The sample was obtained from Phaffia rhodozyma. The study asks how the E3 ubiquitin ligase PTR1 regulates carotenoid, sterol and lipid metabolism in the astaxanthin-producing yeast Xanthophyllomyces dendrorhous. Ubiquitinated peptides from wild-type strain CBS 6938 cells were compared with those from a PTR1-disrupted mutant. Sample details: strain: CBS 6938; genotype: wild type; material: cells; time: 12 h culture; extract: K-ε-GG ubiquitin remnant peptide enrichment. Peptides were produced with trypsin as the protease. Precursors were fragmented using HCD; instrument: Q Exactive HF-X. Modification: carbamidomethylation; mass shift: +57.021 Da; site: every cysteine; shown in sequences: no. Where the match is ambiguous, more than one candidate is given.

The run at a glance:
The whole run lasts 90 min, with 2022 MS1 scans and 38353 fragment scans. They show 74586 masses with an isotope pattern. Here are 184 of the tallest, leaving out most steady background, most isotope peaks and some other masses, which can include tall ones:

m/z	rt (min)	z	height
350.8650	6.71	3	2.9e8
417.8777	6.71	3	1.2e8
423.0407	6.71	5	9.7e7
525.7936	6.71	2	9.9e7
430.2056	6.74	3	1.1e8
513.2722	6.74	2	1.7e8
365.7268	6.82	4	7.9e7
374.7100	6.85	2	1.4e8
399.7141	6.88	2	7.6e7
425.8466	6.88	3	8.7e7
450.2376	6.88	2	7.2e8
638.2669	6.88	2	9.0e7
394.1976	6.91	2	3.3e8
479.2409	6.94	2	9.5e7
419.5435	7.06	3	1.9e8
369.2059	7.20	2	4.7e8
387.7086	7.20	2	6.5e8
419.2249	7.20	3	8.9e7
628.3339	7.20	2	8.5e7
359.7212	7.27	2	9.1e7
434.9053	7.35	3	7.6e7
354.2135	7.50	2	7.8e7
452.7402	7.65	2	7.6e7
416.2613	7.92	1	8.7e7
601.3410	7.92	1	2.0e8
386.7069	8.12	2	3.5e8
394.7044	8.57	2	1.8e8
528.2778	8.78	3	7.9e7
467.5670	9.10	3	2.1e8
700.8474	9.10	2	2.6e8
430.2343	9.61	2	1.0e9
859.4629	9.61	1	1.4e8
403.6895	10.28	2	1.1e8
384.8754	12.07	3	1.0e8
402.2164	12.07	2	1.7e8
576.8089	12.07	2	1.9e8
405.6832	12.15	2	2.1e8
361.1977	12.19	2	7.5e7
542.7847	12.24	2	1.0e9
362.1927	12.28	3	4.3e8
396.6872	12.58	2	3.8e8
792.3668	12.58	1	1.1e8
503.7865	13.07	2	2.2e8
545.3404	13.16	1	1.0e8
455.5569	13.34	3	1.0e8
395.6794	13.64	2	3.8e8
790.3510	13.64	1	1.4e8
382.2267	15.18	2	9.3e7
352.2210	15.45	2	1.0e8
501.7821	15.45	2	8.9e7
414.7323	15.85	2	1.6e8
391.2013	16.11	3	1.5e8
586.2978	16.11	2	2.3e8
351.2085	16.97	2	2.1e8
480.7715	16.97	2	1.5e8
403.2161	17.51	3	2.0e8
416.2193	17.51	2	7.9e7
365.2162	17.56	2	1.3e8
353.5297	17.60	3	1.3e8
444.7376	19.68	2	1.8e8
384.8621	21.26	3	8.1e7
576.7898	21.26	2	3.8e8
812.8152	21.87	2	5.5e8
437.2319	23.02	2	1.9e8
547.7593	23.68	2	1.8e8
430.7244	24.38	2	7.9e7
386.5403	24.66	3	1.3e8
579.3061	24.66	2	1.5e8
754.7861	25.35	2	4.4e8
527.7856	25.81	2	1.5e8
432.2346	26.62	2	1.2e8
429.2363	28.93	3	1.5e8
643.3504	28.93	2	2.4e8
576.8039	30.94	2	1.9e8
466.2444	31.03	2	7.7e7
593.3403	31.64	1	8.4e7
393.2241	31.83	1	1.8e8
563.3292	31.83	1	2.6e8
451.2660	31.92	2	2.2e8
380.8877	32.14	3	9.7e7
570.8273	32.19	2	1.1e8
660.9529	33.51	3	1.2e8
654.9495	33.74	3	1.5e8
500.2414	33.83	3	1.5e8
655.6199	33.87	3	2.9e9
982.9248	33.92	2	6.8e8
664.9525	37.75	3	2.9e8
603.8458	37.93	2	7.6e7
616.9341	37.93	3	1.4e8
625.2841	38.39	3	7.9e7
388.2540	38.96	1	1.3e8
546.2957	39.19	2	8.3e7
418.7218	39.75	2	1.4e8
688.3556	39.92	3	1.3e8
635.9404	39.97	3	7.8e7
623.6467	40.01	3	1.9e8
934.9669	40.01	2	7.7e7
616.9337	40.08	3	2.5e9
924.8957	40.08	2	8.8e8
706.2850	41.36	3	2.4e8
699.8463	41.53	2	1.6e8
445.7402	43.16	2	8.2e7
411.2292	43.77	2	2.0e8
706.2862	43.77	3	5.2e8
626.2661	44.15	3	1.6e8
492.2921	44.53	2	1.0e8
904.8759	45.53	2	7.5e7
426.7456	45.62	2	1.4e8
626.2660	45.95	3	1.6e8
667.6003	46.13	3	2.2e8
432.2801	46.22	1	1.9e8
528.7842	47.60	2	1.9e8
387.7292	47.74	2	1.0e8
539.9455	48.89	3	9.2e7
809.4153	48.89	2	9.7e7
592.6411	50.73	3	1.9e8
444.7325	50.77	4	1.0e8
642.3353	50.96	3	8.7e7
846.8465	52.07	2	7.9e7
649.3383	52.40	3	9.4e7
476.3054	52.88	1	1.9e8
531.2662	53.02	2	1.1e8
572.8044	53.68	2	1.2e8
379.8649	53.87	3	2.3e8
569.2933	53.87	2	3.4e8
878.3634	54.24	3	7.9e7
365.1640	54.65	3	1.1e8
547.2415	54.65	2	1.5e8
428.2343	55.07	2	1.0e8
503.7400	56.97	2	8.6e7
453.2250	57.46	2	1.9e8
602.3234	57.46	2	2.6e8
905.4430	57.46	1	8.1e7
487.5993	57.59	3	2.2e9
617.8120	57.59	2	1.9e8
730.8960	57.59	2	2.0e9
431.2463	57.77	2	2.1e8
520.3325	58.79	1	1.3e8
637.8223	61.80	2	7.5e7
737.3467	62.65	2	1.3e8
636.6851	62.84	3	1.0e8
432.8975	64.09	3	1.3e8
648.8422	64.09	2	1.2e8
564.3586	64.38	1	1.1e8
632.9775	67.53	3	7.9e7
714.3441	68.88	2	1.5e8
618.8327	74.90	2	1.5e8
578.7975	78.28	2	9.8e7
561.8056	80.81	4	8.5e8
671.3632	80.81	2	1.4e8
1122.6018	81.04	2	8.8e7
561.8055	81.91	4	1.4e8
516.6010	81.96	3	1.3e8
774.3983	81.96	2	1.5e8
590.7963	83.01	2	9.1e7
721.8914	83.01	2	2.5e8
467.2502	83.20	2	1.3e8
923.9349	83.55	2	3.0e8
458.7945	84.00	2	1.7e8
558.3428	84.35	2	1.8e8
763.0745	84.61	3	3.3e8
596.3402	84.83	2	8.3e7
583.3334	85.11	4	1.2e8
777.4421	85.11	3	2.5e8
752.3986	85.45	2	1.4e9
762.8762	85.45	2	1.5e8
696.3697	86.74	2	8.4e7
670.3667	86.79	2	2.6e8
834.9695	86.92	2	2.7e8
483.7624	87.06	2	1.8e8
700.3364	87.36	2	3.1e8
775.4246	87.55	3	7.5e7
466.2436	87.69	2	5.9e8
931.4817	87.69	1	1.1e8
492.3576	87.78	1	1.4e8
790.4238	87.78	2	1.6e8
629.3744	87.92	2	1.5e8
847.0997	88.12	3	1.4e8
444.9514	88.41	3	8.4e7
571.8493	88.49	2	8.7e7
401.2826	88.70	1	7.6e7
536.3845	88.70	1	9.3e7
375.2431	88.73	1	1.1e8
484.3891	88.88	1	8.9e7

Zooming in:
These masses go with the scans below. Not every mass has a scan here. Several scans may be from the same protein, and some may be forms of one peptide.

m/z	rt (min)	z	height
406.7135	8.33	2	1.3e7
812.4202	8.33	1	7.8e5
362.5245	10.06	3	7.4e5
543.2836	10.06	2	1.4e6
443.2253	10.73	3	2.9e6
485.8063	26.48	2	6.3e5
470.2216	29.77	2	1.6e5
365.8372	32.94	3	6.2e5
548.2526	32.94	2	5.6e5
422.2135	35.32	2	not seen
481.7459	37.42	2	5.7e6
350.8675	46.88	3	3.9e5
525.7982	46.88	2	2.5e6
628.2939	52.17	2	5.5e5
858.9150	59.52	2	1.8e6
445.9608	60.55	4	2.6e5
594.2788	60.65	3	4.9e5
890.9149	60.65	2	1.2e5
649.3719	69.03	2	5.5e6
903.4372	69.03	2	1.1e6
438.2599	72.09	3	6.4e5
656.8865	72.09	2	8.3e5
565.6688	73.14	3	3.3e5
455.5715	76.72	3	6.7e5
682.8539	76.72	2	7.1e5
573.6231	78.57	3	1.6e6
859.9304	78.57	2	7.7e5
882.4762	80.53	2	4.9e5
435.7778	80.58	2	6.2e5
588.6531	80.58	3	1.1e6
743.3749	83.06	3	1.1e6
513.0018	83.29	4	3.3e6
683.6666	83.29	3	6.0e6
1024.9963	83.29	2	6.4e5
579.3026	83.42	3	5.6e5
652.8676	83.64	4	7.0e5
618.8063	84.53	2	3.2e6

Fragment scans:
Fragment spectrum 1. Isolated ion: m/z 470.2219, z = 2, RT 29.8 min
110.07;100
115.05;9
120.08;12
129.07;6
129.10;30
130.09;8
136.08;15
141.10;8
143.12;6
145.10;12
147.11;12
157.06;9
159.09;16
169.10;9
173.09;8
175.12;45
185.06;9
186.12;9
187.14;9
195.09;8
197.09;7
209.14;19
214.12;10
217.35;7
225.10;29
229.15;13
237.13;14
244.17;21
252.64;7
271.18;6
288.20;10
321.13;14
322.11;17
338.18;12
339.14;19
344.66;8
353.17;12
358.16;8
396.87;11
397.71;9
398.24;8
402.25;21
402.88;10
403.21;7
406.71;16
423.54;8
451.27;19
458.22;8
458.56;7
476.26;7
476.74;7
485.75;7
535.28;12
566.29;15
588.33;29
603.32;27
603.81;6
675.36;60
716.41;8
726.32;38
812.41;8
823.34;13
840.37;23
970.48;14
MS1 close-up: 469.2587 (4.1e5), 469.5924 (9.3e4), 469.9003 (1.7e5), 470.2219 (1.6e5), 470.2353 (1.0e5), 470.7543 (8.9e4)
Peptide call: VNCDYIR - secure, 99%
Source protein: Acetyl CoA carboxylase (A0A0F7SL53, Phaffia rhodozyma)
Fragment ions: 175.12 -> y1; 288.20 -> y2; 451.27 -> y3; 566.29 -> y4; 726.32 -> y5; 840.37 -> y6; 214.12 -> b2; 271.18 -> y2-NH3; 823.34 -> y6-NH3; 197.09 -> b2-NH3; 186.12 -> a2; 136.08 -> imm. Y
Looks chimeric with: SNHVGTHSWNIR/3 at m/z 469.90, with 339.14 -> b3; 402.25 -> y3; 588.33 -> y4; 675.36 -> y5; 812.41 -> y6; 970.48 -> y8

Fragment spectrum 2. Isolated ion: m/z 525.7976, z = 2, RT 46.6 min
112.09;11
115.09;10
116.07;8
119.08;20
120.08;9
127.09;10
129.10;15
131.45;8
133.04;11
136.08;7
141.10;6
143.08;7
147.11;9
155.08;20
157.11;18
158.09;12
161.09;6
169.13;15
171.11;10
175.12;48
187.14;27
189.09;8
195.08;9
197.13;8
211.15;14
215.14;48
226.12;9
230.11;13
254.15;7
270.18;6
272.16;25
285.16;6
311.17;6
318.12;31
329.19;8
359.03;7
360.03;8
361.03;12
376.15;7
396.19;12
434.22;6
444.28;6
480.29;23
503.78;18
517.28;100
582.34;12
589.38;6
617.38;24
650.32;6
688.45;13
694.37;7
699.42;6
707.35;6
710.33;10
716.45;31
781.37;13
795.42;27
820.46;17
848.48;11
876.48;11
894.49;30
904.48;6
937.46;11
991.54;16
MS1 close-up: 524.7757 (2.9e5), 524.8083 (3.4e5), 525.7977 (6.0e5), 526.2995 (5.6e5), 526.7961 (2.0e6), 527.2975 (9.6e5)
Peptide call: RVTFLVCR - secure, 99%
Source protein: Acetyl CoA carboxylase (A0A0F7SL53, Phaffia rhodozyma)
Fragment ions: 175.12 -> y1; 434.22 -> y3; 694.37 -> y5; 795.42 -> y6; 894.49 -> y7; 617.38 -> b5; 716.45 -> b6; 876.48 -> b7; 157.11 -> y1-H2O; 158.09 -> y1-NH3; 318.12 -> y2-NH3; 699.42 -> b6-NH3; 589.38 -> a5; 688.45 -> a6; 848.48 -> a7; 517.28 -> prec-NH3++; 112.09 -> imm. R-NH3; 120.08 -> imm. F; 133.04 -> imm. C(cam)

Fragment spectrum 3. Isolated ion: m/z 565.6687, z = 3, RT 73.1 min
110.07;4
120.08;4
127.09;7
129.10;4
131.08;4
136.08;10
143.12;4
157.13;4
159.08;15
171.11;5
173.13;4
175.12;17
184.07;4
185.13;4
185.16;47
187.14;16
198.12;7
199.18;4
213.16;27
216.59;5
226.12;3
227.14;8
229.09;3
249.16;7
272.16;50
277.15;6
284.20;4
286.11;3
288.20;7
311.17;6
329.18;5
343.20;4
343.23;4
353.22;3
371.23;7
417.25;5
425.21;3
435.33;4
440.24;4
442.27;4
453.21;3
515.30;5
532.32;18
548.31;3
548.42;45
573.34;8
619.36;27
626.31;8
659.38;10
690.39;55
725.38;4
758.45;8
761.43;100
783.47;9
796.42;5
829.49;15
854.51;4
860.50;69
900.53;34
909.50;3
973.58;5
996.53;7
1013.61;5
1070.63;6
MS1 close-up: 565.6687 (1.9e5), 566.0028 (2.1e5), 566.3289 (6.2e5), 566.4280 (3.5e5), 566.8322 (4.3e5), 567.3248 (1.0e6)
Peptide call: VLIANNGIAAVK[GG]EIR - secure, 99%
Source protein: Acetyl CoA carboxylase (A0A0F7SL53, Phaffia rhodozyma)
Fragment ions: 175.12 -> y1; 288.20 -> y2; 417.25 -> y3; 659.38 -> y4; 758.45 -> y5; 829.49 -> y6; 900.53 -> y7; 1013.61 -> y8; 1070.63 -> y9; 213.16 -> b2; 185.16 -> a2; 286.11 -> NNG internal

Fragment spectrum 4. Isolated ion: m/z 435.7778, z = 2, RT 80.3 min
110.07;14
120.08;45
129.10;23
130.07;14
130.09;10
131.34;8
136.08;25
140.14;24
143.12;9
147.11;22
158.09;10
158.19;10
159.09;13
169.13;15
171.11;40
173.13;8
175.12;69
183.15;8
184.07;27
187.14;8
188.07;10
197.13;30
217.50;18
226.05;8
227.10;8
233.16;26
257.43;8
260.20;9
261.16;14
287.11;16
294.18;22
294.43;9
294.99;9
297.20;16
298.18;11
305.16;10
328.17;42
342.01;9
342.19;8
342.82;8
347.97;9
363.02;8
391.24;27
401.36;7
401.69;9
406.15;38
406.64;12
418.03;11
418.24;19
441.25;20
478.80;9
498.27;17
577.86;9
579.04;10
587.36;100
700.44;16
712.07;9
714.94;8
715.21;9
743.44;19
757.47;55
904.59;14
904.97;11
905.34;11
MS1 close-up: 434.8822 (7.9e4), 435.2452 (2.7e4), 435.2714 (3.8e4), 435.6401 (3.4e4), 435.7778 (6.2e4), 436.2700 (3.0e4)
Peptide call: IGLPVMIK - secure, 99%
Source protein: Acetyl CoA carboxylase (A0A0F7SL53, Phaffia rhodozyma)
Fragment ions: 147.11 -> y1; 260.20 -> y2; 391.24 -> y3; 587.36 -> y5; 294.18 -> y5++; 700.44 -> y6; 757.47 -> y7; 171.11 -> b2; 129.10 -> y1-H2O; 130.09 -> y1-NH3; 143.12 -> a2; 328.17 -> PVM internal; 441.25 -> LPVM internal

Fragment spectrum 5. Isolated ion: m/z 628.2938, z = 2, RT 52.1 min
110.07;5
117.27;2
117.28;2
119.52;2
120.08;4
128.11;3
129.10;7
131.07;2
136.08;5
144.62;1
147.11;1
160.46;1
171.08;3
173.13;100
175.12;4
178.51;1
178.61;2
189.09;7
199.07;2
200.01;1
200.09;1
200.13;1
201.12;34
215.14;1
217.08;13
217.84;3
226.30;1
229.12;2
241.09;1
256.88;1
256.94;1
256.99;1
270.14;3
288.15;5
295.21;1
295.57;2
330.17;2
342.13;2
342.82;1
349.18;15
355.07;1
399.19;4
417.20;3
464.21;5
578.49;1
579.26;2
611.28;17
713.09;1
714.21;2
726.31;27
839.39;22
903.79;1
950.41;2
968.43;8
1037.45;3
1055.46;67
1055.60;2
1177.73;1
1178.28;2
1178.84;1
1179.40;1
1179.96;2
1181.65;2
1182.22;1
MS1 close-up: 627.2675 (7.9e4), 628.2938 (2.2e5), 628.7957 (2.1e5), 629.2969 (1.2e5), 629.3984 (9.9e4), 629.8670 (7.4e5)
Peptide call: TVSEIDFDSSR - secure, 99%
Source protein: Acetyl CoA carboxylase (A0A0F7SL53, Phaffia rhodozyma)
Fragment ions: 175.12 -> y1; 349.18 -> y3; 464.21 -> y4; 611.28 -> y5; 726.31 -> y6; 839.39 -> y7; 968.43 -> y8; 1055.46 -> y9; 201.12 -> b2; 288.15 -> b3; 417.20 -> b4; 950.41 -> y8-H2O; 1037.45 -> y9-H2O; 270.14 -> b3-H2O; 399.19 -> b4-H2O; 173.13 -> a2; 189.09 -> SE-CO internal; 199.07 -> SE-H2O internal; 217.08 -> SE internal; 229.12 -> ID internal; 330.17 -> SEI internal; 120.08 -> imm. F

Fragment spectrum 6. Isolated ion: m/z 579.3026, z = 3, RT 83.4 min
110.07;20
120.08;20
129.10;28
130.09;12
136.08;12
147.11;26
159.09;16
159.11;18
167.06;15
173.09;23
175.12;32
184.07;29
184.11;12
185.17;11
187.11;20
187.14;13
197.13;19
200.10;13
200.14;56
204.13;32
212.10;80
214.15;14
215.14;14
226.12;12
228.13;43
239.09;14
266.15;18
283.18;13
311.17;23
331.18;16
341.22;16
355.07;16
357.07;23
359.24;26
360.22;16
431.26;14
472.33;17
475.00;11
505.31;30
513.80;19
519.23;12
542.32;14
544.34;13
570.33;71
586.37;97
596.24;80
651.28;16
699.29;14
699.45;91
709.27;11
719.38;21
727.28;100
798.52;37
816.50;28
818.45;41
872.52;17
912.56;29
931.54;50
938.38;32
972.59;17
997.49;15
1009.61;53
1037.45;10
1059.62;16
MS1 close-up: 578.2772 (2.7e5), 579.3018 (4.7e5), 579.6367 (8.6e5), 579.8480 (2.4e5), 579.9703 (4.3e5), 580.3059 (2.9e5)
Peptide call: HGQDSAMPNVLNIAIR - secure, 99%
Source protein: Acetyl CoA carboxylase (A0A0F7SL53, Phaffia rhodozyma)
Fragment ions: 175.12 -> y1; 359.24 -> y3; 472.33 -> y4; 586.37 -> y5; 699.45 -> y6; 798.52 -> y7; 912.56 -> y8; 1009.61 -> y9; 505.31 -> y9++; 596.24 -> b6; 727.28 -> b7; 938.38 -> b9; 1037.45 -> b10; 519.23 -> b10++; 709.27 -> b7-H2O; 699.29 -> a7; 311.17 -> PNV internal; 341.22 -> LNI internal; 110.07 -> imm. H

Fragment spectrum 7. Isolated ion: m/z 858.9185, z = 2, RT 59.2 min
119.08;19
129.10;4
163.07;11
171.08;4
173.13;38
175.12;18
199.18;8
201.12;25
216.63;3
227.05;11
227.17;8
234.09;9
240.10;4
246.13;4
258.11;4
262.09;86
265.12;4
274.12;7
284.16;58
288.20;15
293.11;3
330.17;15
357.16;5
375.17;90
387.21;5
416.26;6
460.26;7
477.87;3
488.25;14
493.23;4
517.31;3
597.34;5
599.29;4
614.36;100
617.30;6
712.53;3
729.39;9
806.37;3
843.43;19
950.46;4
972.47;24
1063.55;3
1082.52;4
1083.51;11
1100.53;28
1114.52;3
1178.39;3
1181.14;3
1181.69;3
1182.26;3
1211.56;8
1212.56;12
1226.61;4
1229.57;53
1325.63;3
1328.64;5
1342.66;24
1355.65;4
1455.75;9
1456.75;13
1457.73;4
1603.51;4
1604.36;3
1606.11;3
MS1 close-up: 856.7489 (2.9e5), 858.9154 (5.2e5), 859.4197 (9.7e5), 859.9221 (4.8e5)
Peptide call: TCLIEQENDPTQLR - secure, 99%
Source protein: Acetyl CoA carboxylase (A0A0F7SL53, Phaffia rhodozyma)
Fragment ions: 175.12 -> y1; 288.20 -> y2; 416.26 -> y3; 517.31 -> y4; 614.36 -> y5; 729.39 -> y6; 843.43 -> y7; 972.47 -> y8; 1100.53 -> y9; 1229.57 -> y10; 1342.66 -> y11; 1455.75 -> y12; 262.09 -> b2; 375.17 -> b3; 488.25 -> b4; 617.30 -> b5; 597.34 -> y5-NH3; 1082.52 -> y9-H2O; 1083.51 -> y9-NH3; 1211.56 -> y10-H2O; 1212.56 -> y10-NH3; 1325.63 -> y11-NH3; 357.16 -> b3-H2O; 599.29 -> b5-H2O; 234.09 -> a2; 460.26 -> a4; 199.18 -> LI-CO internal; 227.17 -> LI internal; 240.10 -> EQ-H2O internal; 246.13 -> CL-CO internal; 258.11 -> EQ internal; 274.12 -> CL internal; 387.21 -> CLI internal; 1456.75 -> y12 M+1

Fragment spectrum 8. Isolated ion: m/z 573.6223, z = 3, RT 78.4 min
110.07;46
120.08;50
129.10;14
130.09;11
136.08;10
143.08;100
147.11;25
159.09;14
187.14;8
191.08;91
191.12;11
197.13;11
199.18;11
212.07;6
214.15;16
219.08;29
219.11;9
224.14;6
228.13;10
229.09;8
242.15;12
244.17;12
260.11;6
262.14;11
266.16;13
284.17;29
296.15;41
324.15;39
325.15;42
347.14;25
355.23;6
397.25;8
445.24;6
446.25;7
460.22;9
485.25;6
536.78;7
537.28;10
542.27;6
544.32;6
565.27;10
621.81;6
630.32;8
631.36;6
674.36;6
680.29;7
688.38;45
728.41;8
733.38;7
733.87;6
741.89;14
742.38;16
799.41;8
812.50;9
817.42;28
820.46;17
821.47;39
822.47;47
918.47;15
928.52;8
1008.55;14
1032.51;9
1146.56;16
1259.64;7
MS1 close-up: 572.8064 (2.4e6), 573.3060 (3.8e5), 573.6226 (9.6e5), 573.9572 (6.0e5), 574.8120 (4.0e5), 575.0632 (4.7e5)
Peptide call: SMQLLNNTEGSFLHK - secure, 99%
Source protein: Acetyl CoA carboxylase (A0A0F7SL53, Phaffia rhodozyma)
Fragment ions: 147.11 -> y1; 284.17 -> y2; 397.25 -> y3; 544.32 -> y4; 631.36 -> y5; 688.38 -> y6; 817.42 -> y7; 918.47 -> y8; 1032.51 -> y9; 1146.56 -> y10; 1259.64 -> y11; 630.32 -> y11++; 219.08 -> b2; 347.14 -> b3; 460.22 -> b4; 129.10 -> y1-H2O; 130.09 -> y1-NH3; 266.16 -> y2-H2O; 799.41 -> y7-H2O; 565.27 -> y10-NH3++; 621.81 -> y11-NH3++; 741.89 -> y13-H2O++; 742.38 -> y13-NH3++; 191.08 -> a2; 214.15 -> QL-CO internal; 228.13 -> LN internal; 229.09 -> NN internal; 242.15 -> QL internal; 260.11 -> MQ internal; 355.23 -> QLL internal; 485.25 -> SFLH internal; 110.07 -> imm. H; 120.08 -> imm. F

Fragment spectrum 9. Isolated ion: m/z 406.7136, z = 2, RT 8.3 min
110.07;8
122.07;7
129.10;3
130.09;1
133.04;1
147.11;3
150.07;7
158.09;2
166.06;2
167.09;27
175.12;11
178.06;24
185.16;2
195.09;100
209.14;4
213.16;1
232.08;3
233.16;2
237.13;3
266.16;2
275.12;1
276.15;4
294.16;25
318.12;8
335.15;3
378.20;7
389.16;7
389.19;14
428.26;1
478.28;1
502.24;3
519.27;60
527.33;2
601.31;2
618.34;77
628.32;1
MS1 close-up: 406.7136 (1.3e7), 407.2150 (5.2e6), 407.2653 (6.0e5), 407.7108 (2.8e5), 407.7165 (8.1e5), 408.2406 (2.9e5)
Peptide call: GHVIACR - probable, 90%
Source protein: Acetyl CoA carboxylase (A0A0F7SL53, Phaffia rhodozyma)
Fragment ions: 175.12 -> y1; 335.15 -> y2; 519.27 -> y4; 618.34 -> y5; 378.20 -> y6++; 195.09 -> b2; 294.16 -> b3; 478.28 -> b5; 158.09 -> y1-NH3; 318.12 -> y2-NH3; 389.16 -> y3-NH3; 502.24 -> y4-NH3; 601.31 -> y5-NH3; 276.15 -> b3-H2O; 167.09 -> a2; 266.16 -> a3; 185.16 -> VI-CO internal; 209.14 -> HV-CO internal; 213.16 -> VI internal; 232.08 -> AC internal; 237.13 -> HV internal; 110.07 -> imm. H; 133.04 -> imm. C(cam)

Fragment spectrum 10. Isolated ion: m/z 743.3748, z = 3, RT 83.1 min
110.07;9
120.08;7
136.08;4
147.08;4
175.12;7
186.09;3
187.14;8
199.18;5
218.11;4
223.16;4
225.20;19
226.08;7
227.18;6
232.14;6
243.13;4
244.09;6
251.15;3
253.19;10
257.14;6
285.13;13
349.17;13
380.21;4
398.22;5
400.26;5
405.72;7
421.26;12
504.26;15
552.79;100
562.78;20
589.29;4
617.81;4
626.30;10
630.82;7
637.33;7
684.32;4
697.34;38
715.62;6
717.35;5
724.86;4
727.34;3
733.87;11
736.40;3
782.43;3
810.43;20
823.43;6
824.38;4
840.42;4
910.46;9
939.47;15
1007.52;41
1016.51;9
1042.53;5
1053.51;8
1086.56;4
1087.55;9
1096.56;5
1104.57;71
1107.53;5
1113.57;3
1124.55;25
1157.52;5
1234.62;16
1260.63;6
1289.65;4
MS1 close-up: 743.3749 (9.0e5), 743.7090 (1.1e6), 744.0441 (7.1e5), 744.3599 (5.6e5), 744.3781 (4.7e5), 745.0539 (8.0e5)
Peptide call: HFIGGNALENAPPSSVTDFVR - secure, 99%
Source protein: Acetyl CoA carboxylase (A0A0F7SL53, Phaffia rhodozyma)
Fragment ions: 175.12 -> y1; 421.26 -> y3; 637.33 -> y5; 736.40 -> y6; 823.43 -> y7; 910.46 -> y8; 1007.52 -> y9; 504.26 -> y9++; 1104.57 -> y10; 552.79 -> y10++; 1289.65 -> y12; 285.13 -> b2; 398.22 -> b3; 626.30 -> b6; 697.34 -> b7; 349.17 -> b7++; 810.43 -> b8; 405.72 -> b8++; 939.47 -> b9; 1053.51 -> b10; 1124.55 -> b11; 562.78 -> b11++; 1086.56 -> y10-H2O; 1087.55 -> y10-NH3; 380.21 -> b3-H2O; 1107.53 -> b11-NH3; 257.14 -> a2; 782.43 -> a8; 1096.56 -> a11; 186.09 -> NA internal; 226.08 -> EN-H2O internal; 243.13 -> LE internal; 244.09 -> EN internal; 110.07 -> imm. H; 120.08 -> imm. F

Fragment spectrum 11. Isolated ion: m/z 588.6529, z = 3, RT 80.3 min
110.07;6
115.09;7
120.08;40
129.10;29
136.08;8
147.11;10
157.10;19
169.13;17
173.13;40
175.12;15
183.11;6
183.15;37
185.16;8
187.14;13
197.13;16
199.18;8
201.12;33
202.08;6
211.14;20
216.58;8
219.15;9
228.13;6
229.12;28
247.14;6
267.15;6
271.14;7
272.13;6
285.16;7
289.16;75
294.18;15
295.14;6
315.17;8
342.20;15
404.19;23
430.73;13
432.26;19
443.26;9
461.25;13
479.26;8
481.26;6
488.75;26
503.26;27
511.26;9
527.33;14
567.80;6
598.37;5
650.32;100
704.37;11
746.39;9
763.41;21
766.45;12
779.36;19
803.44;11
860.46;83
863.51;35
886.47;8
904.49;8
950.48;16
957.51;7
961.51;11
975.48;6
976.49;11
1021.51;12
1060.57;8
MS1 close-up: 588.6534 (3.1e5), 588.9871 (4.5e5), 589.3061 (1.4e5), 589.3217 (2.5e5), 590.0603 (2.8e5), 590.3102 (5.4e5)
Peptide call: LSNFK[GG]VTPIFVDNR - secure, 99%
Source protein: Acetyl CoA carboxylase (A0A0F7SL53, Phaffia rhodozyma)
Fragment ions: 175.12 -> y1; 289.16 -> y2; 404.19 -> y3; 503.26 -> y4; 650.32 -> y5; 763.41 -> y6; 860.46 -> y7; 430.73 -> y7++; 961.51 -> y8; 481.26 -> y8++; 1060.57 -> y9; 201.12 -> b2; 315.17 -> b3; 704.37 -> b5; 803.44 -> b6; 904.49 -> b7; 272.13 -> y2-NH3; 746.39 -> y6-NH3; 183.11 -> b2-H2O; 886.47 -> b7-H2O; 173.13 -> a2; 183.15 -> PI-CO internal; 202.08 -> SN internal; 211.14 -> PI internal; 219.15 -> FV-CO internal; 247.14 -> FV internal; 443.26 -> K[GG]VT internal; 120.08 -> imm. F

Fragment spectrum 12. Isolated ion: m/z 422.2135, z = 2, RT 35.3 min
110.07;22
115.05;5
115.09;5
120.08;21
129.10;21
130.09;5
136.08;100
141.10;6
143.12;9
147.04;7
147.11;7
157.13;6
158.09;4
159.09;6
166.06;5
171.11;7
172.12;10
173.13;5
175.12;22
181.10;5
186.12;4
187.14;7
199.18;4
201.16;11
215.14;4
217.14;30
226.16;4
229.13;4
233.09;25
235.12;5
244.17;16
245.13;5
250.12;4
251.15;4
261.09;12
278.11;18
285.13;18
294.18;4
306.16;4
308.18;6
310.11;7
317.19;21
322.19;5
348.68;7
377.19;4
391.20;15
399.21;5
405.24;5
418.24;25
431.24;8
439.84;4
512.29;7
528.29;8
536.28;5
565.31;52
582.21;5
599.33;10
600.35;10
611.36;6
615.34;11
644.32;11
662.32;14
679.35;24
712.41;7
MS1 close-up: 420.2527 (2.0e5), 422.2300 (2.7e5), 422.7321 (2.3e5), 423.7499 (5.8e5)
Peptide call: YNFTAAR isolated at M+1 - secure, 99%
Source protein: Acetyl CoA carboxylase (A0A0F7SL53, Phaffia rhodozyma)
Fragment ions: 175.12 -> y1; 317.19 -> y3; 418.24 -> y4; 565.31 -> y5; 679.35 -> y6; 278.11 -> b2; 158.09 -> y1-NH3; 229.13 -> y2-NH3; 662.32 -> y6-NH3; 261.09 -> b2-NH3; 250.12 -> a2; 391.20 -> FTAA internal; 120.08 -> imm. F; 136.08 -> imm. Y

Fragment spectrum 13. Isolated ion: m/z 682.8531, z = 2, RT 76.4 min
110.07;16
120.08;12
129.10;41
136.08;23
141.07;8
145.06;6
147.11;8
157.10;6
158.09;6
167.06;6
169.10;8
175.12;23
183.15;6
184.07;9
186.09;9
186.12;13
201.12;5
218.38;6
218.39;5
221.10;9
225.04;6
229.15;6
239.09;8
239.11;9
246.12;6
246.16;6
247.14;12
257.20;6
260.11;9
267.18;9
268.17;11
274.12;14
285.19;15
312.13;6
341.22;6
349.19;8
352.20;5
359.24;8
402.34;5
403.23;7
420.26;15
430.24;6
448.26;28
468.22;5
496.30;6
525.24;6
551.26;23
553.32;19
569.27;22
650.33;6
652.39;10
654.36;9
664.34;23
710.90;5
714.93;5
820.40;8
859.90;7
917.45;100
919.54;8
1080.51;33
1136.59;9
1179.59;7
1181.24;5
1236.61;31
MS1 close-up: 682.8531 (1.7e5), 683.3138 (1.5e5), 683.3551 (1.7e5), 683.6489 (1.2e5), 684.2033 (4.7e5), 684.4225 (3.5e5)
Peptide call: KGVYPSYFTFR - secure, 99%
Source protein: Acetyl CoA carboxylase (A0A0F7SL53, Phaffia rhodozyma)
Fragment ions: 175.12 -> y1; 820.40 -> y6; 917.45 -> y7; 1080.51 -> y8; 1179.59 -> y9; 1236.61 -> y10; 186.12 -> b2; 285.19 -> b3; 448.26 -> b4; 158.09 -> y1-NH3; 169.10 -> b2-NH3; 267.18 -> b3-H2O; 268.17 -> b3-NH3; 430.24 -> b4-H2O; 257.20 -> a3; 420.26 -> a4; 129.10 -> GV-CO internal; 157.10 -> GV internal; 120.08 -> imm. F; 136.08 -> imm. Y

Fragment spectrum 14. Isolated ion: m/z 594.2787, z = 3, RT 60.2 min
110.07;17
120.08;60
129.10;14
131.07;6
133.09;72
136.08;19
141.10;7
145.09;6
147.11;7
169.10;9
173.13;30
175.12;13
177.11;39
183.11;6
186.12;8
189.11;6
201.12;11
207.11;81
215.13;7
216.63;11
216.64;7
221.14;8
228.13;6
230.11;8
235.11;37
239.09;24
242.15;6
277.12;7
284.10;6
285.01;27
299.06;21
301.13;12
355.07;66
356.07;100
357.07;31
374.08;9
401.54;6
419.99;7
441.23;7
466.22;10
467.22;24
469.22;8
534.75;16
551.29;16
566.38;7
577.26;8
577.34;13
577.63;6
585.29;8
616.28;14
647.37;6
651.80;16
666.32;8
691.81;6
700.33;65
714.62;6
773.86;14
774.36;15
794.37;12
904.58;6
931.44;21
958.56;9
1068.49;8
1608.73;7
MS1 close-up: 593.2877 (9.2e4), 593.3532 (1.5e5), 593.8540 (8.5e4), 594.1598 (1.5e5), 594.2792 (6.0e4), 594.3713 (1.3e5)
Peptide call: SFFPAYHHQDFTQR - secure, 99%
Source protein: Acetyl CoA carboxylase (A0A0F7SL53, Phaffia rhodozyma)
Fragment ions: 175.12 -> y1; 551.29 -> y4; 666.32 -> y5; 794.37 -> y6; 931.44 -> y7; 466.22 -> y7++; 1068.49 -> y8; 534.75 -> y8++; 616.28 -> y9++; 651.80 -> y10++; 700.33 -> y11++; 467.22 -> y11+++; 773.86 -> y12++; 235.11 -> b2; 691.81 -> y11-NH3++; 207.11 -> a2; 469.22 -> PAYH internal; 110.07 -> imm. H; 120.08 -> imm. F; 136.08 -> imm. Y; 774.36 -> y12++ M+1

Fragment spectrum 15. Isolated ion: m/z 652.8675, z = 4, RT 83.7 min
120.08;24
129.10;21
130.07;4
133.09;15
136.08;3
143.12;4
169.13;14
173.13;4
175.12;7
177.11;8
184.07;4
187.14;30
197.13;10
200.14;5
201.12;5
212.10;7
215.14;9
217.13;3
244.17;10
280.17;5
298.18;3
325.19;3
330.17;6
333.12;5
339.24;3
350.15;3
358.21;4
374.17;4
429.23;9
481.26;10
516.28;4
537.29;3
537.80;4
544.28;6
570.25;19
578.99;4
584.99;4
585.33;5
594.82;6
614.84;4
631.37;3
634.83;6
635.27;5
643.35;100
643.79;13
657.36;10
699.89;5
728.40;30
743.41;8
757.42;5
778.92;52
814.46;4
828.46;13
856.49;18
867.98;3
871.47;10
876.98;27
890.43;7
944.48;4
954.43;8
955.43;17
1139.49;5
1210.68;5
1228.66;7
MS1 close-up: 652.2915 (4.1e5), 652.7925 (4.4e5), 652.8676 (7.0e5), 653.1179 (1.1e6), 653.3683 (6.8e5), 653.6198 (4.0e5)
Peptide call: AKPFEGLLPVTGLPNLPGNRPHQR - secure, 99%
Source protein: Acetyl CoA carboxylase (A0A0F7SL53, Phaffia rhodozyma)
Fragment ions: 175.12 -> y1; 537.29 -> y4; 481.26 -> y8++; 537.80 -> y9++; 594.82 -> y10++; 643.35 -> y11++; 429.23 -> y11+++; 699.89 -> y12++; 728.40 -> y13++; 778.92 -> y14++; 828.46 -> y15++; 876.98 -> y16++; 584.99 -> y16+++; 200.14 -> b2; 743.41 -> b7; 856.49 -> b8; 1210.68 -> b12; 944.48 -> y8-NH3; 634.83 -> y11-NH3++; 867.98 -> y16-H2O++; 280.17 -> b3-NH3; 169.13 -> PV-CO internal; 173.13 -> VT-CO internal; 197.13 -> PV internal; 201.12 -> VT internal; 212.10 -> PN internal; 298.18 -> PVT internal; 325.19 -> LPN internal; 374.17 -> PFE internal; 544.28 -> PFEGL internal; 657.36 -> PFEGLL internal; 120.08 -> imm. F; 585.33 -> y16+++ M+1

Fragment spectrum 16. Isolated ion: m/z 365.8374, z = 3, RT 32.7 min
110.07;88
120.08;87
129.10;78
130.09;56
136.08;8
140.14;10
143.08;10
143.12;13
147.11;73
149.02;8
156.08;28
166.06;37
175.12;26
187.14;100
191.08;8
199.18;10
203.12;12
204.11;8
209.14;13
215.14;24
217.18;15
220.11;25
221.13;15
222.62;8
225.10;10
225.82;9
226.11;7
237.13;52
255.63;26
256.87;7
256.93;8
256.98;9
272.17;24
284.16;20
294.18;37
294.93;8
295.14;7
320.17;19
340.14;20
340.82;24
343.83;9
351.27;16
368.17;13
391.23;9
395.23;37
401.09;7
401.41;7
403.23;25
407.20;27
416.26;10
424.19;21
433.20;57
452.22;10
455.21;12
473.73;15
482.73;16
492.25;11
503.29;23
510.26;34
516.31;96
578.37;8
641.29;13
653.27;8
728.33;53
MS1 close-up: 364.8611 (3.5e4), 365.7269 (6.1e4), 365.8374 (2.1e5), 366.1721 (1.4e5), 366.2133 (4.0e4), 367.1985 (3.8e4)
Peptide call: MVHSMDTFK - secure, 99%
Source protein: Acetyl CoA carboxylase (A0A0F7SL53, Phaffia rhodozyma)
Fragment ions: 147.11 -> y1; 294.18 -> y2; 395.23 -> y3; 510.26 -> y4; 255.63 -> y4++; 641.29 -> y5; 728.33 -> y6; 433.20 -> y7++; 482.73 -> y8++; 368.17 -> b3; 455.21 -> b4; 129.10 -> y1-H2O; 130.09 -> y1-NH3; 492.25 -> y4-H2O; 424.19 -> y7-H2O++; 473.73 -> y8-H2O++; 203.12 -> a2; 209.14 -> VH-CO internal; 225.10 -> HS internal; 237.13 -> VH internal; 110.07 -> imm. H; 120.08 -> imm. F

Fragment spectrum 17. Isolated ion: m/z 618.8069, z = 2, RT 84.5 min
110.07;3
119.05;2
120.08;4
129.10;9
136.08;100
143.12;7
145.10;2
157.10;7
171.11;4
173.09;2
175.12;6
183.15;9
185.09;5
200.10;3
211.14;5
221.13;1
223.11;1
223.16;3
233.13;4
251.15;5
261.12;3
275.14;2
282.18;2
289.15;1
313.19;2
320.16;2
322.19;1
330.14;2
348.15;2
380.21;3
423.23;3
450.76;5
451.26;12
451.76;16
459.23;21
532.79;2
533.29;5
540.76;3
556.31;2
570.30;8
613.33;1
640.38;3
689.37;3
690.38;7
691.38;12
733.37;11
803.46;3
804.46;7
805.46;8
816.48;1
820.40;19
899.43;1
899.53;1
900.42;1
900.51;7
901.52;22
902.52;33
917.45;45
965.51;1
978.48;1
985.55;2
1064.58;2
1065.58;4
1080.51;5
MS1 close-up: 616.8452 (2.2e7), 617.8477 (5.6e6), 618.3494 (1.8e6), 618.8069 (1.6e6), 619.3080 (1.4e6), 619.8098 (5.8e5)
Relative to scan 13, the neutral mass is about 128.09 Da lighter. Shared peaks include that scan's y1, y6, y7 and y8. Shifted by that mass: that scan's b3 to 157.10 (b2 here), b4 to 320.16 (b3 here).
Peptide call: GVYPSYFTFR - secure, 99%
Source protein: Acetyl CoA carboxylase (A0A0F7SL53, Phaffia rhodozyma)
Fragment ions: 175.12 -> y1; 322.19 -> y2; 423.23 -> y3; 570.30 -> y4; 733.37 -> y5; 820.40 -> y6; 917.45 -> y7; 459.23 -> y7++; 1080.51 -> y8; 540.76 -> y8++; 157.10 -> b2; 320.16 -> b3; 900.42 -> y7-NH3; 129.10 -> a2; 185.09 -> PS internal; 233.13 -> YP-CO internal; 261.12 -> YP internal; 330.14 -> YPS-H2O internal; 348.15 -> YPS internal; 120.08 -> imm. F; 136.08 -> imm. Y

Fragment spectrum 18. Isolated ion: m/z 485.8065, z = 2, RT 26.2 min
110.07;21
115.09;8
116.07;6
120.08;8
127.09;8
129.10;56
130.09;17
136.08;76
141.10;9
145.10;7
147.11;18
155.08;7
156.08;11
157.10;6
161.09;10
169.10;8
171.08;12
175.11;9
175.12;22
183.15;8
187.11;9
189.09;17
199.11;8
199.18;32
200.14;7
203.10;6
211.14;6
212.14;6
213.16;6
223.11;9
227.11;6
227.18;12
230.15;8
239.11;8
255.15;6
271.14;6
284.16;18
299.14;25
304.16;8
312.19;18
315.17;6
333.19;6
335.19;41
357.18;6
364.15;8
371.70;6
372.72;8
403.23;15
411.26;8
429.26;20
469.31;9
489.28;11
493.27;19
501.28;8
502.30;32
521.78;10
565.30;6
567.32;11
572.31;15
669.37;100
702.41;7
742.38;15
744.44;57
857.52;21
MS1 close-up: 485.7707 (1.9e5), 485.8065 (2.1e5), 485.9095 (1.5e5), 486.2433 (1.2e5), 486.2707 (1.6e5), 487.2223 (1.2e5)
Peptide call: ILK[GG]VVER - secure, 99%
Source protein: Acetyl CoA carboxylase (A0A0F7SL53, Phaffia rhodozyma)
Fragment ions: 175.12 -> y1; 304.16 -> y2; 403.23 -> y3; 502.30 -> y4; 744.44 -> y5; 372.72 -> y5++; 857.52 -> y6; 429.26 -> y6++; 227.18 -> b2; 469.31 -> b3; 199.18 -> a2

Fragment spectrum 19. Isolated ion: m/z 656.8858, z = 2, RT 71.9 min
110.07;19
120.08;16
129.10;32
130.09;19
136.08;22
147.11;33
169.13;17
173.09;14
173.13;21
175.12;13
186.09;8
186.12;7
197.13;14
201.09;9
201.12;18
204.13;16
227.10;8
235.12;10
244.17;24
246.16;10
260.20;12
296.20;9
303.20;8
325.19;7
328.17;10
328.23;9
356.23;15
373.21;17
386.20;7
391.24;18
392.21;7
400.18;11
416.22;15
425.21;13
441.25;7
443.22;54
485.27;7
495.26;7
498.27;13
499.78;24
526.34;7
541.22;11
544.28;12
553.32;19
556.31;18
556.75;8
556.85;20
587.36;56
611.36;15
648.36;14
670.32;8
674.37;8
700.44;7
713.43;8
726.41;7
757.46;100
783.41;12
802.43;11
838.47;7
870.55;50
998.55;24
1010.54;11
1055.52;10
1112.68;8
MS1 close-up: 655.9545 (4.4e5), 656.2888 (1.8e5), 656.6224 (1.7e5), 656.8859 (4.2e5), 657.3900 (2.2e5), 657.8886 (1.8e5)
Relative to scan 4, the neutral mass is about 442.22 Da heavier. The peaks in common include that scan's y1, y2, y3, y5, y6 and y7.
Peptide call: AEK[GG]IGLPVMIK - secure, 99%
Source protein: Acetyl CoA carboxylase (A0A0F7SL53, Phaffia rhodozyma)
Fragment ions: 147.11 -> y1; 260.20 -> y2; 391.24 -> y3; 587.36 -> y5; 700.44 -> y6; 757.46 -> y7; 870.55 -> y8; 1112.68 -> y9; 556.85 -> y9++; 201.09 -> b2; 443.22 -> b3; 556.31 -> b4; 726.41 -> b6; 129.10 -> y1-H2O; 130.09 -> y1-NH3; 425.21 -> b3-H2O; 173.09 -> a2; 169.13 -> PV-CO internal; 197.13 -> PV internal; 328.17 -> PVM internal; 328.23 -> K[GG]I-CO internal; 356.23 -> K[GG]I internal; 441.25 -> LPVM internal; 485.27 -> EK[GG]I internal; 526.34 -> K[GG]IGL internal

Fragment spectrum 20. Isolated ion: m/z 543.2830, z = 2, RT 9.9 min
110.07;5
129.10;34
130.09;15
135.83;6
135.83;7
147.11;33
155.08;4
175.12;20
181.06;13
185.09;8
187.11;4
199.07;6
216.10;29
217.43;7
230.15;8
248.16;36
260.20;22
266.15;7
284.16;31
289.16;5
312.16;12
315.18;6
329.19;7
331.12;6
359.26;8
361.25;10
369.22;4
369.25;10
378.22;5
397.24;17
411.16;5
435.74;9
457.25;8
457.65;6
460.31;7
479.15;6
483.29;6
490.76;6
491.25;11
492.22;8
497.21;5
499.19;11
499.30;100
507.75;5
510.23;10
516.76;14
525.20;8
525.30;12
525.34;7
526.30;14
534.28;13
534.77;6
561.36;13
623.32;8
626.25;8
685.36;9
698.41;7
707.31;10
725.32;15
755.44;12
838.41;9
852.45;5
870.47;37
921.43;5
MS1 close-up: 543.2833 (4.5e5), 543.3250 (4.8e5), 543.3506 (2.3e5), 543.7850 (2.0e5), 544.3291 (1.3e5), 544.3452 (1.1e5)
Peptide call: SQDGHTVITK - secure, 99%
Source protein: Acetyl CoA carboxylase (A0A0F7SL53, Phaffia rhodozyma)
Fragment ions: 147.11 -> y1; 248.16 -> y2; 361.25 -> y3; 460.31 -> y4; 561.36 -> y5; 698.41 -> y6; 755.44 -> y7; 378.22 -> y7++; 870.47 -> y8; 435.74 -> y8++; 216.10 -> b2; 331.12 -> b3; 525.20 -> b5; 626.25 -> b6; 725.32 -> b7; 838.41 -> b8; 129.10 -> y1-H2O; 130.09 -> y1-NH3; 230.15 -> y2-H2O; 369.22 -> y7-H2O++; 852.45 -> y8-H2O; 490.76 -> y9-H2O++; 491.25 -> y9-NH3++; 199.07 -> b2-NH3; 707.31 -> b7-H2O; 921.43 -> b9-H2O; 497.21 -> a5; 534.28 -> prec-H2O++; 534.77 -> prec-NH3++; 411.16 -> DGHT internal; 110.07 -> imm. H

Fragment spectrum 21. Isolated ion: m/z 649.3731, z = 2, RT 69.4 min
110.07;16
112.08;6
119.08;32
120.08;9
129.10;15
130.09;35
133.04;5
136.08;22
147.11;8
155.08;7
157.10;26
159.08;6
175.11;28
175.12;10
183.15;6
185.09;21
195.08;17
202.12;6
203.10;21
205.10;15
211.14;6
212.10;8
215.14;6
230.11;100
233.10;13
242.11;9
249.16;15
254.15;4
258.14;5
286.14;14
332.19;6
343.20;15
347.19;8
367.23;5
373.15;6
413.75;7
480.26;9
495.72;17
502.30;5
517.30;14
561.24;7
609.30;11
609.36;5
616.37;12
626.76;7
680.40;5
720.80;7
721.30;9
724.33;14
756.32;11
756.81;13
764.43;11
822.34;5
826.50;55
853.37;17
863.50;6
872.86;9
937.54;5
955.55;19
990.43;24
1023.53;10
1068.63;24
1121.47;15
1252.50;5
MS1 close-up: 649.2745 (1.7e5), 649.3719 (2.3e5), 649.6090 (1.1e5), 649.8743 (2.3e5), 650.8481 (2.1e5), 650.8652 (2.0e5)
Peptide call: TQIEPIVGIAEK - secure, 99%
Source protein: Acetyl CoA carboxylase (A0A0F7SL53, Phaffia rhodozyma)
Fragment ions: 147.11 -> y1; 347.19 -> y3; 517.30 -> y5; 616.37 -> y6; 826.50 -> y8; 413.75 -> y8++; 955.55 -> y9; 1068.63 -> y10; 230.11 -> b2; 343.20 -> b3; 129.10 -> y1-H2O; 130.09 -> y1-NH3; 258.14 -> y2-H2O; 937.54 -> y9-H2O; 212.10 -> b2-H2O; 202.12 -> a2; 367.23 -> PIVG internal
Looks chimeric with: TTTMASTMMHEDEAFSR/3 at m/z 649.28, with 175.12 -> y1; 203.10 -> b2; 480.26 -> y4; 609.30 -> y5; 724.33 -> y6; 853.37 -> y7; 990.43 -> y8; 1121.47 -> y9; 1252.50 -> y10

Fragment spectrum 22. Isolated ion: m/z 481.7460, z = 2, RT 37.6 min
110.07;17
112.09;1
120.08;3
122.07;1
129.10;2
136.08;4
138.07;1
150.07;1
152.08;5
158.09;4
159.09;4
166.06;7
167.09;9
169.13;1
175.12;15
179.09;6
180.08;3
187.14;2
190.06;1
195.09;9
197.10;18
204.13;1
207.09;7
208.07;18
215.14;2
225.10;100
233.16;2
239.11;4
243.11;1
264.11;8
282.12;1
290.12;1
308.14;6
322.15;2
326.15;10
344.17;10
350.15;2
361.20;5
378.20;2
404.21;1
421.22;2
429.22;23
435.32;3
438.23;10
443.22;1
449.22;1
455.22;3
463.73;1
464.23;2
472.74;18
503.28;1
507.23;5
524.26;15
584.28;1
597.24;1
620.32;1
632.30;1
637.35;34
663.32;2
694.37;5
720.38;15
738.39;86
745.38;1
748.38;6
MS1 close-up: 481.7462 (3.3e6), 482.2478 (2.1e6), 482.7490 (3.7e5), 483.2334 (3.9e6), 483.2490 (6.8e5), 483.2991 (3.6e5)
Peptide call: SHTLYWR - secure, 99%
Source protein: Acetyl CoA carboxylase (A0A0F7SL53, Phaffia rhodozyma)
Fragment ions: 175.12 -> y1; 361.20 -> y2; 524.26 -> y3; 637.35 -> y4; 738.39 -> y5; 438.23 -> y6++; 225.10 -> b2; 326.15 -> b3; 158.09 -> y1-NH3; 344.17 -> y2-NH3; 507.23 -> y3-NH3; 620.32 -> y4-NH3; 720.38 -> y5-H2O; 429.22 -> y6-H2O++; 207.09 -> b2-H2O; 308.14 -> b3-H2O; 421.22 -> b4-H2O; 584.28 -> b5-H2O; 197.10 -> a2; 472.74 -> prec-H2O++; 187.14 -> TL-CO internal; 215.14 -> TL internal; 239.11 -> HT internal; 322.15 -> YW-CO internal; 350.15 -> YW internal; 378.20 -> TLY internal; 110.07 -> imm. H; 112.09 -> imm. R-NH3; 136.08 -> imm. Y; 159.09 -> imm. W

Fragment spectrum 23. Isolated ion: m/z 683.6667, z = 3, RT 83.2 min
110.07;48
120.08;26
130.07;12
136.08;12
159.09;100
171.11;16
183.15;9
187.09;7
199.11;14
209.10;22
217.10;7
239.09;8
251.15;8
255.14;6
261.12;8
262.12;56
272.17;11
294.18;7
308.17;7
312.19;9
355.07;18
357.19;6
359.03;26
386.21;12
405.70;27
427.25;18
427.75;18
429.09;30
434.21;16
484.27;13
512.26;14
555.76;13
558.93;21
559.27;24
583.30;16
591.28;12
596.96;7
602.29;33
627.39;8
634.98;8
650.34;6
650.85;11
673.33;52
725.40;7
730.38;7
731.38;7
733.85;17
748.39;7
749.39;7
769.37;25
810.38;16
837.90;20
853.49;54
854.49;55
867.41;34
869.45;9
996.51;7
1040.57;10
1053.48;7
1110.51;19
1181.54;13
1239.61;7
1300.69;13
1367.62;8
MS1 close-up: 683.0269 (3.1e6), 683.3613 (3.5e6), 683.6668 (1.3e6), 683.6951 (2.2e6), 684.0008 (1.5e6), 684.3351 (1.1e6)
Peptide call: FNIHAVWAGWGHASENPR - secure, 99%
Source protein: Acetyl CoA carboxylase (A0A0F7SL53, Phaffia rhodozyma)
Fragment ions: 272.17 -> y2; 386.21 -> y3; 602.29 -> y5; 673.33 -> y6; 810.38 -> y7; 405.70 -> y7++; 867.41 -> y8; 434.21 -> y8++; 1053.48 -> y9; 1110.51 -> y10; 555.76 -> y10++; 1181.54 -> y11; 591.28 -> y11++; 1367.62 -> y12; 733.85 -> y13++; 769.37 -> y14++; 837.90 -> y15++; 558.93 -> y15+++; 262.12 -> b2; 512.26 -> b4; 583.30 -> b5; 996.51 -> b9; 1239.61 -> b11; 255.14 -> y2-NH3; 357.19 -> b3-H2O; 484.27 -> a4; 171.11 -> AV internal; 209.10 -> HA internal; 251.15 -> IH internal; 308.17 -> HAV internal; 110.07 -> imm. H; 120.08 -> imm. F; 159.09 -> imm. W; 559.27 -> y15+++ M+1

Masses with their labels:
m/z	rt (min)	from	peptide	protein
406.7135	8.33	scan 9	GHVIACR	Acetyl CoA carboxylase (A0A0F7SL53)
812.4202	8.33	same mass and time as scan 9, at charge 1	GHVIACR	Acetyl CoA carboxylase (A0A0F7SL53)
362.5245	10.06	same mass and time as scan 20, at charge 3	SQDGHTVITK	Acetyl CoA carboxylase (A0A0F7SL53)
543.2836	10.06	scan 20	SQDGHTVITK	Acetyl CoA carboxylase (A0A0F7SL53)
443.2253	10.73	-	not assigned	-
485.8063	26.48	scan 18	ILK[GG]VVER	Acetyl CoA carboxylase (A0A0F7SL53)
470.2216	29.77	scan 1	VNCDYIR	Acetyl CoA carboxylase (A0A0F7SL53)
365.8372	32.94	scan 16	MVHSMDTFK	Acetyl CoA carboxylase (A0A0F7SL53)
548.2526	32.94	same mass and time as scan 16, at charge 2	MVHSMDTFK	Acetyl CoA carboxylase (A0A0F7SL53)
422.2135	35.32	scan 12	YNFTAAR isolated at M+1	Acetyl CoA carboxylase (A0A0F7SL53)
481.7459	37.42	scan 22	SHTLYWR	Acetyl CoA carboxylase (A0A0F7SL53)
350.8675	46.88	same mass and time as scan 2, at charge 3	RVTFLVCR	Acetyl CoA carboxylase (A0A0F7SL53)
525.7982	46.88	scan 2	RVTFLVCR	Acetyl CoA carboxylase (A0A0F7SL53)
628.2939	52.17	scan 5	TVSEIDFDSSR	Acetyl CoA carboxylase (A0A0F7SL53)
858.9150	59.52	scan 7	TCLIEQENDPTQLR	Acetyl CoA carboxylase (A0A0F7SL53)
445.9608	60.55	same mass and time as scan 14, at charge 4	SFFPAYHHQDFTQR	Acetyl CoA carboxylase (A0A0F7SL53)
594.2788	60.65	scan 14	SFFPAYHHQDFTQR	Acetyl CoA carboxylase (A0A0F7SL53)
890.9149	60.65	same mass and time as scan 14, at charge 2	SFFPAYHHQDFTQR	Acetyl CoA carboxylase (A0A0F7SL53)
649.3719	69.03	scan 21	TQIEPIVGIAEK	Acetyl CoA carboxylase (A0A0F7SL53)
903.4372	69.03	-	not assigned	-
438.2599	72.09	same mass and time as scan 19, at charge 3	AEK[GG]IGLPVMIK	Acetyl CoA carboxylase (A0A0F7SL53)
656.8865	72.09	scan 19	AEK[GG]IGLPVMIK	Acetyl CoA carboxylase (A0A0F7SL53)
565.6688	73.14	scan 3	VLIANNGIAAVK[GG]EIR	Acetyl CoA carboxylase (A0A0F7SL53)
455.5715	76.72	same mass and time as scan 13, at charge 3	KGVYPSYFTFR	Acetyl CoA carboxylase (A0A0F7SL53)
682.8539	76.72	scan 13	KGVYPSYFTFR	Acetyl CoA carboxylase (A0A0F7SL53)
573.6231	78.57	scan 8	SMQLLNNTEGSFLHK	Acetyl CoA carboxylase (A0A0F7SL53)
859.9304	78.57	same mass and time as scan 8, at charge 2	SMQLLNNTEGSFLHK	Acetyl CoA carboxylase (A0A0F7SL53)
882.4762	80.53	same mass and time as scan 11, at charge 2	LSNFK[GG]VTPIFVDNR	Acetyl CoA carboxylase (A0A0F7SL53)
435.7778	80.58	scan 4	IGLPVMIK	Acetyl CoA carboxylase (A0A0F7SL53)
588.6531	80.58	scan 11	LSNFK[GG]VTPIFVDNR	Acetyl CoA carboxylase (A0A0F7SL53)
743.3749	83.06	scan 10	HFIGGNALENAPPSSVTDFVR	Acetyl CoA carboxylase (A0A0F7SL53)
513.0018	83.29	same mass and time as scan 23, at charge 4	FNIHAVWAGWGHASENPR	Acetyl CoA carboxylase (A0A0F7SL53)
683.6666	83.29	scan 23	FNIHAVWAGWGHASENPR	Acetyl CoA carboxylase (A0A0F7SL53)
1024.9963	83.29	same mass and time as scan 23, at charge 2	FNIHAVWAGWGHASENPR	Acetyl CoA carboxylase (A0A0F7SL53)
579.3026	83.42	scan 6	HGQDSAMPNVLNIAIR	Acetyl CoA carboxylase (A0A0F7SL53)
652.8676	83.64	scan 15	AKPFEGLLPVTGLPNLPGNRPHQR	Acetyl CoA carboxylase (A0A0F7SL53)
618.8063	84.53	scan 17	GVYPSYFTFR	Acetyl CoA carboxylase (A0A0F7SL53)

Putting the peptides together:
- Scans 1, 2, 3, 4, 5, 6, 7, 8, 9, 10, 11, 12, 13, 14, 15, 16, 17, 18, 19, 20, 21, 22 and 23: 23 peptides of Acetyl CoA carboxylase (A0A0F7SL53, Phaffia rhodozyma). These scans cover residues 10-55, 84-90, 120-137, 220-230, 242-250, 406-416, 430-436, 608-614, 649-655, 669-682, 756-779, 859-865, 880-891, 967-981, 1177-1206, 1241-1259 and 1289-1302 of its 2214 residues.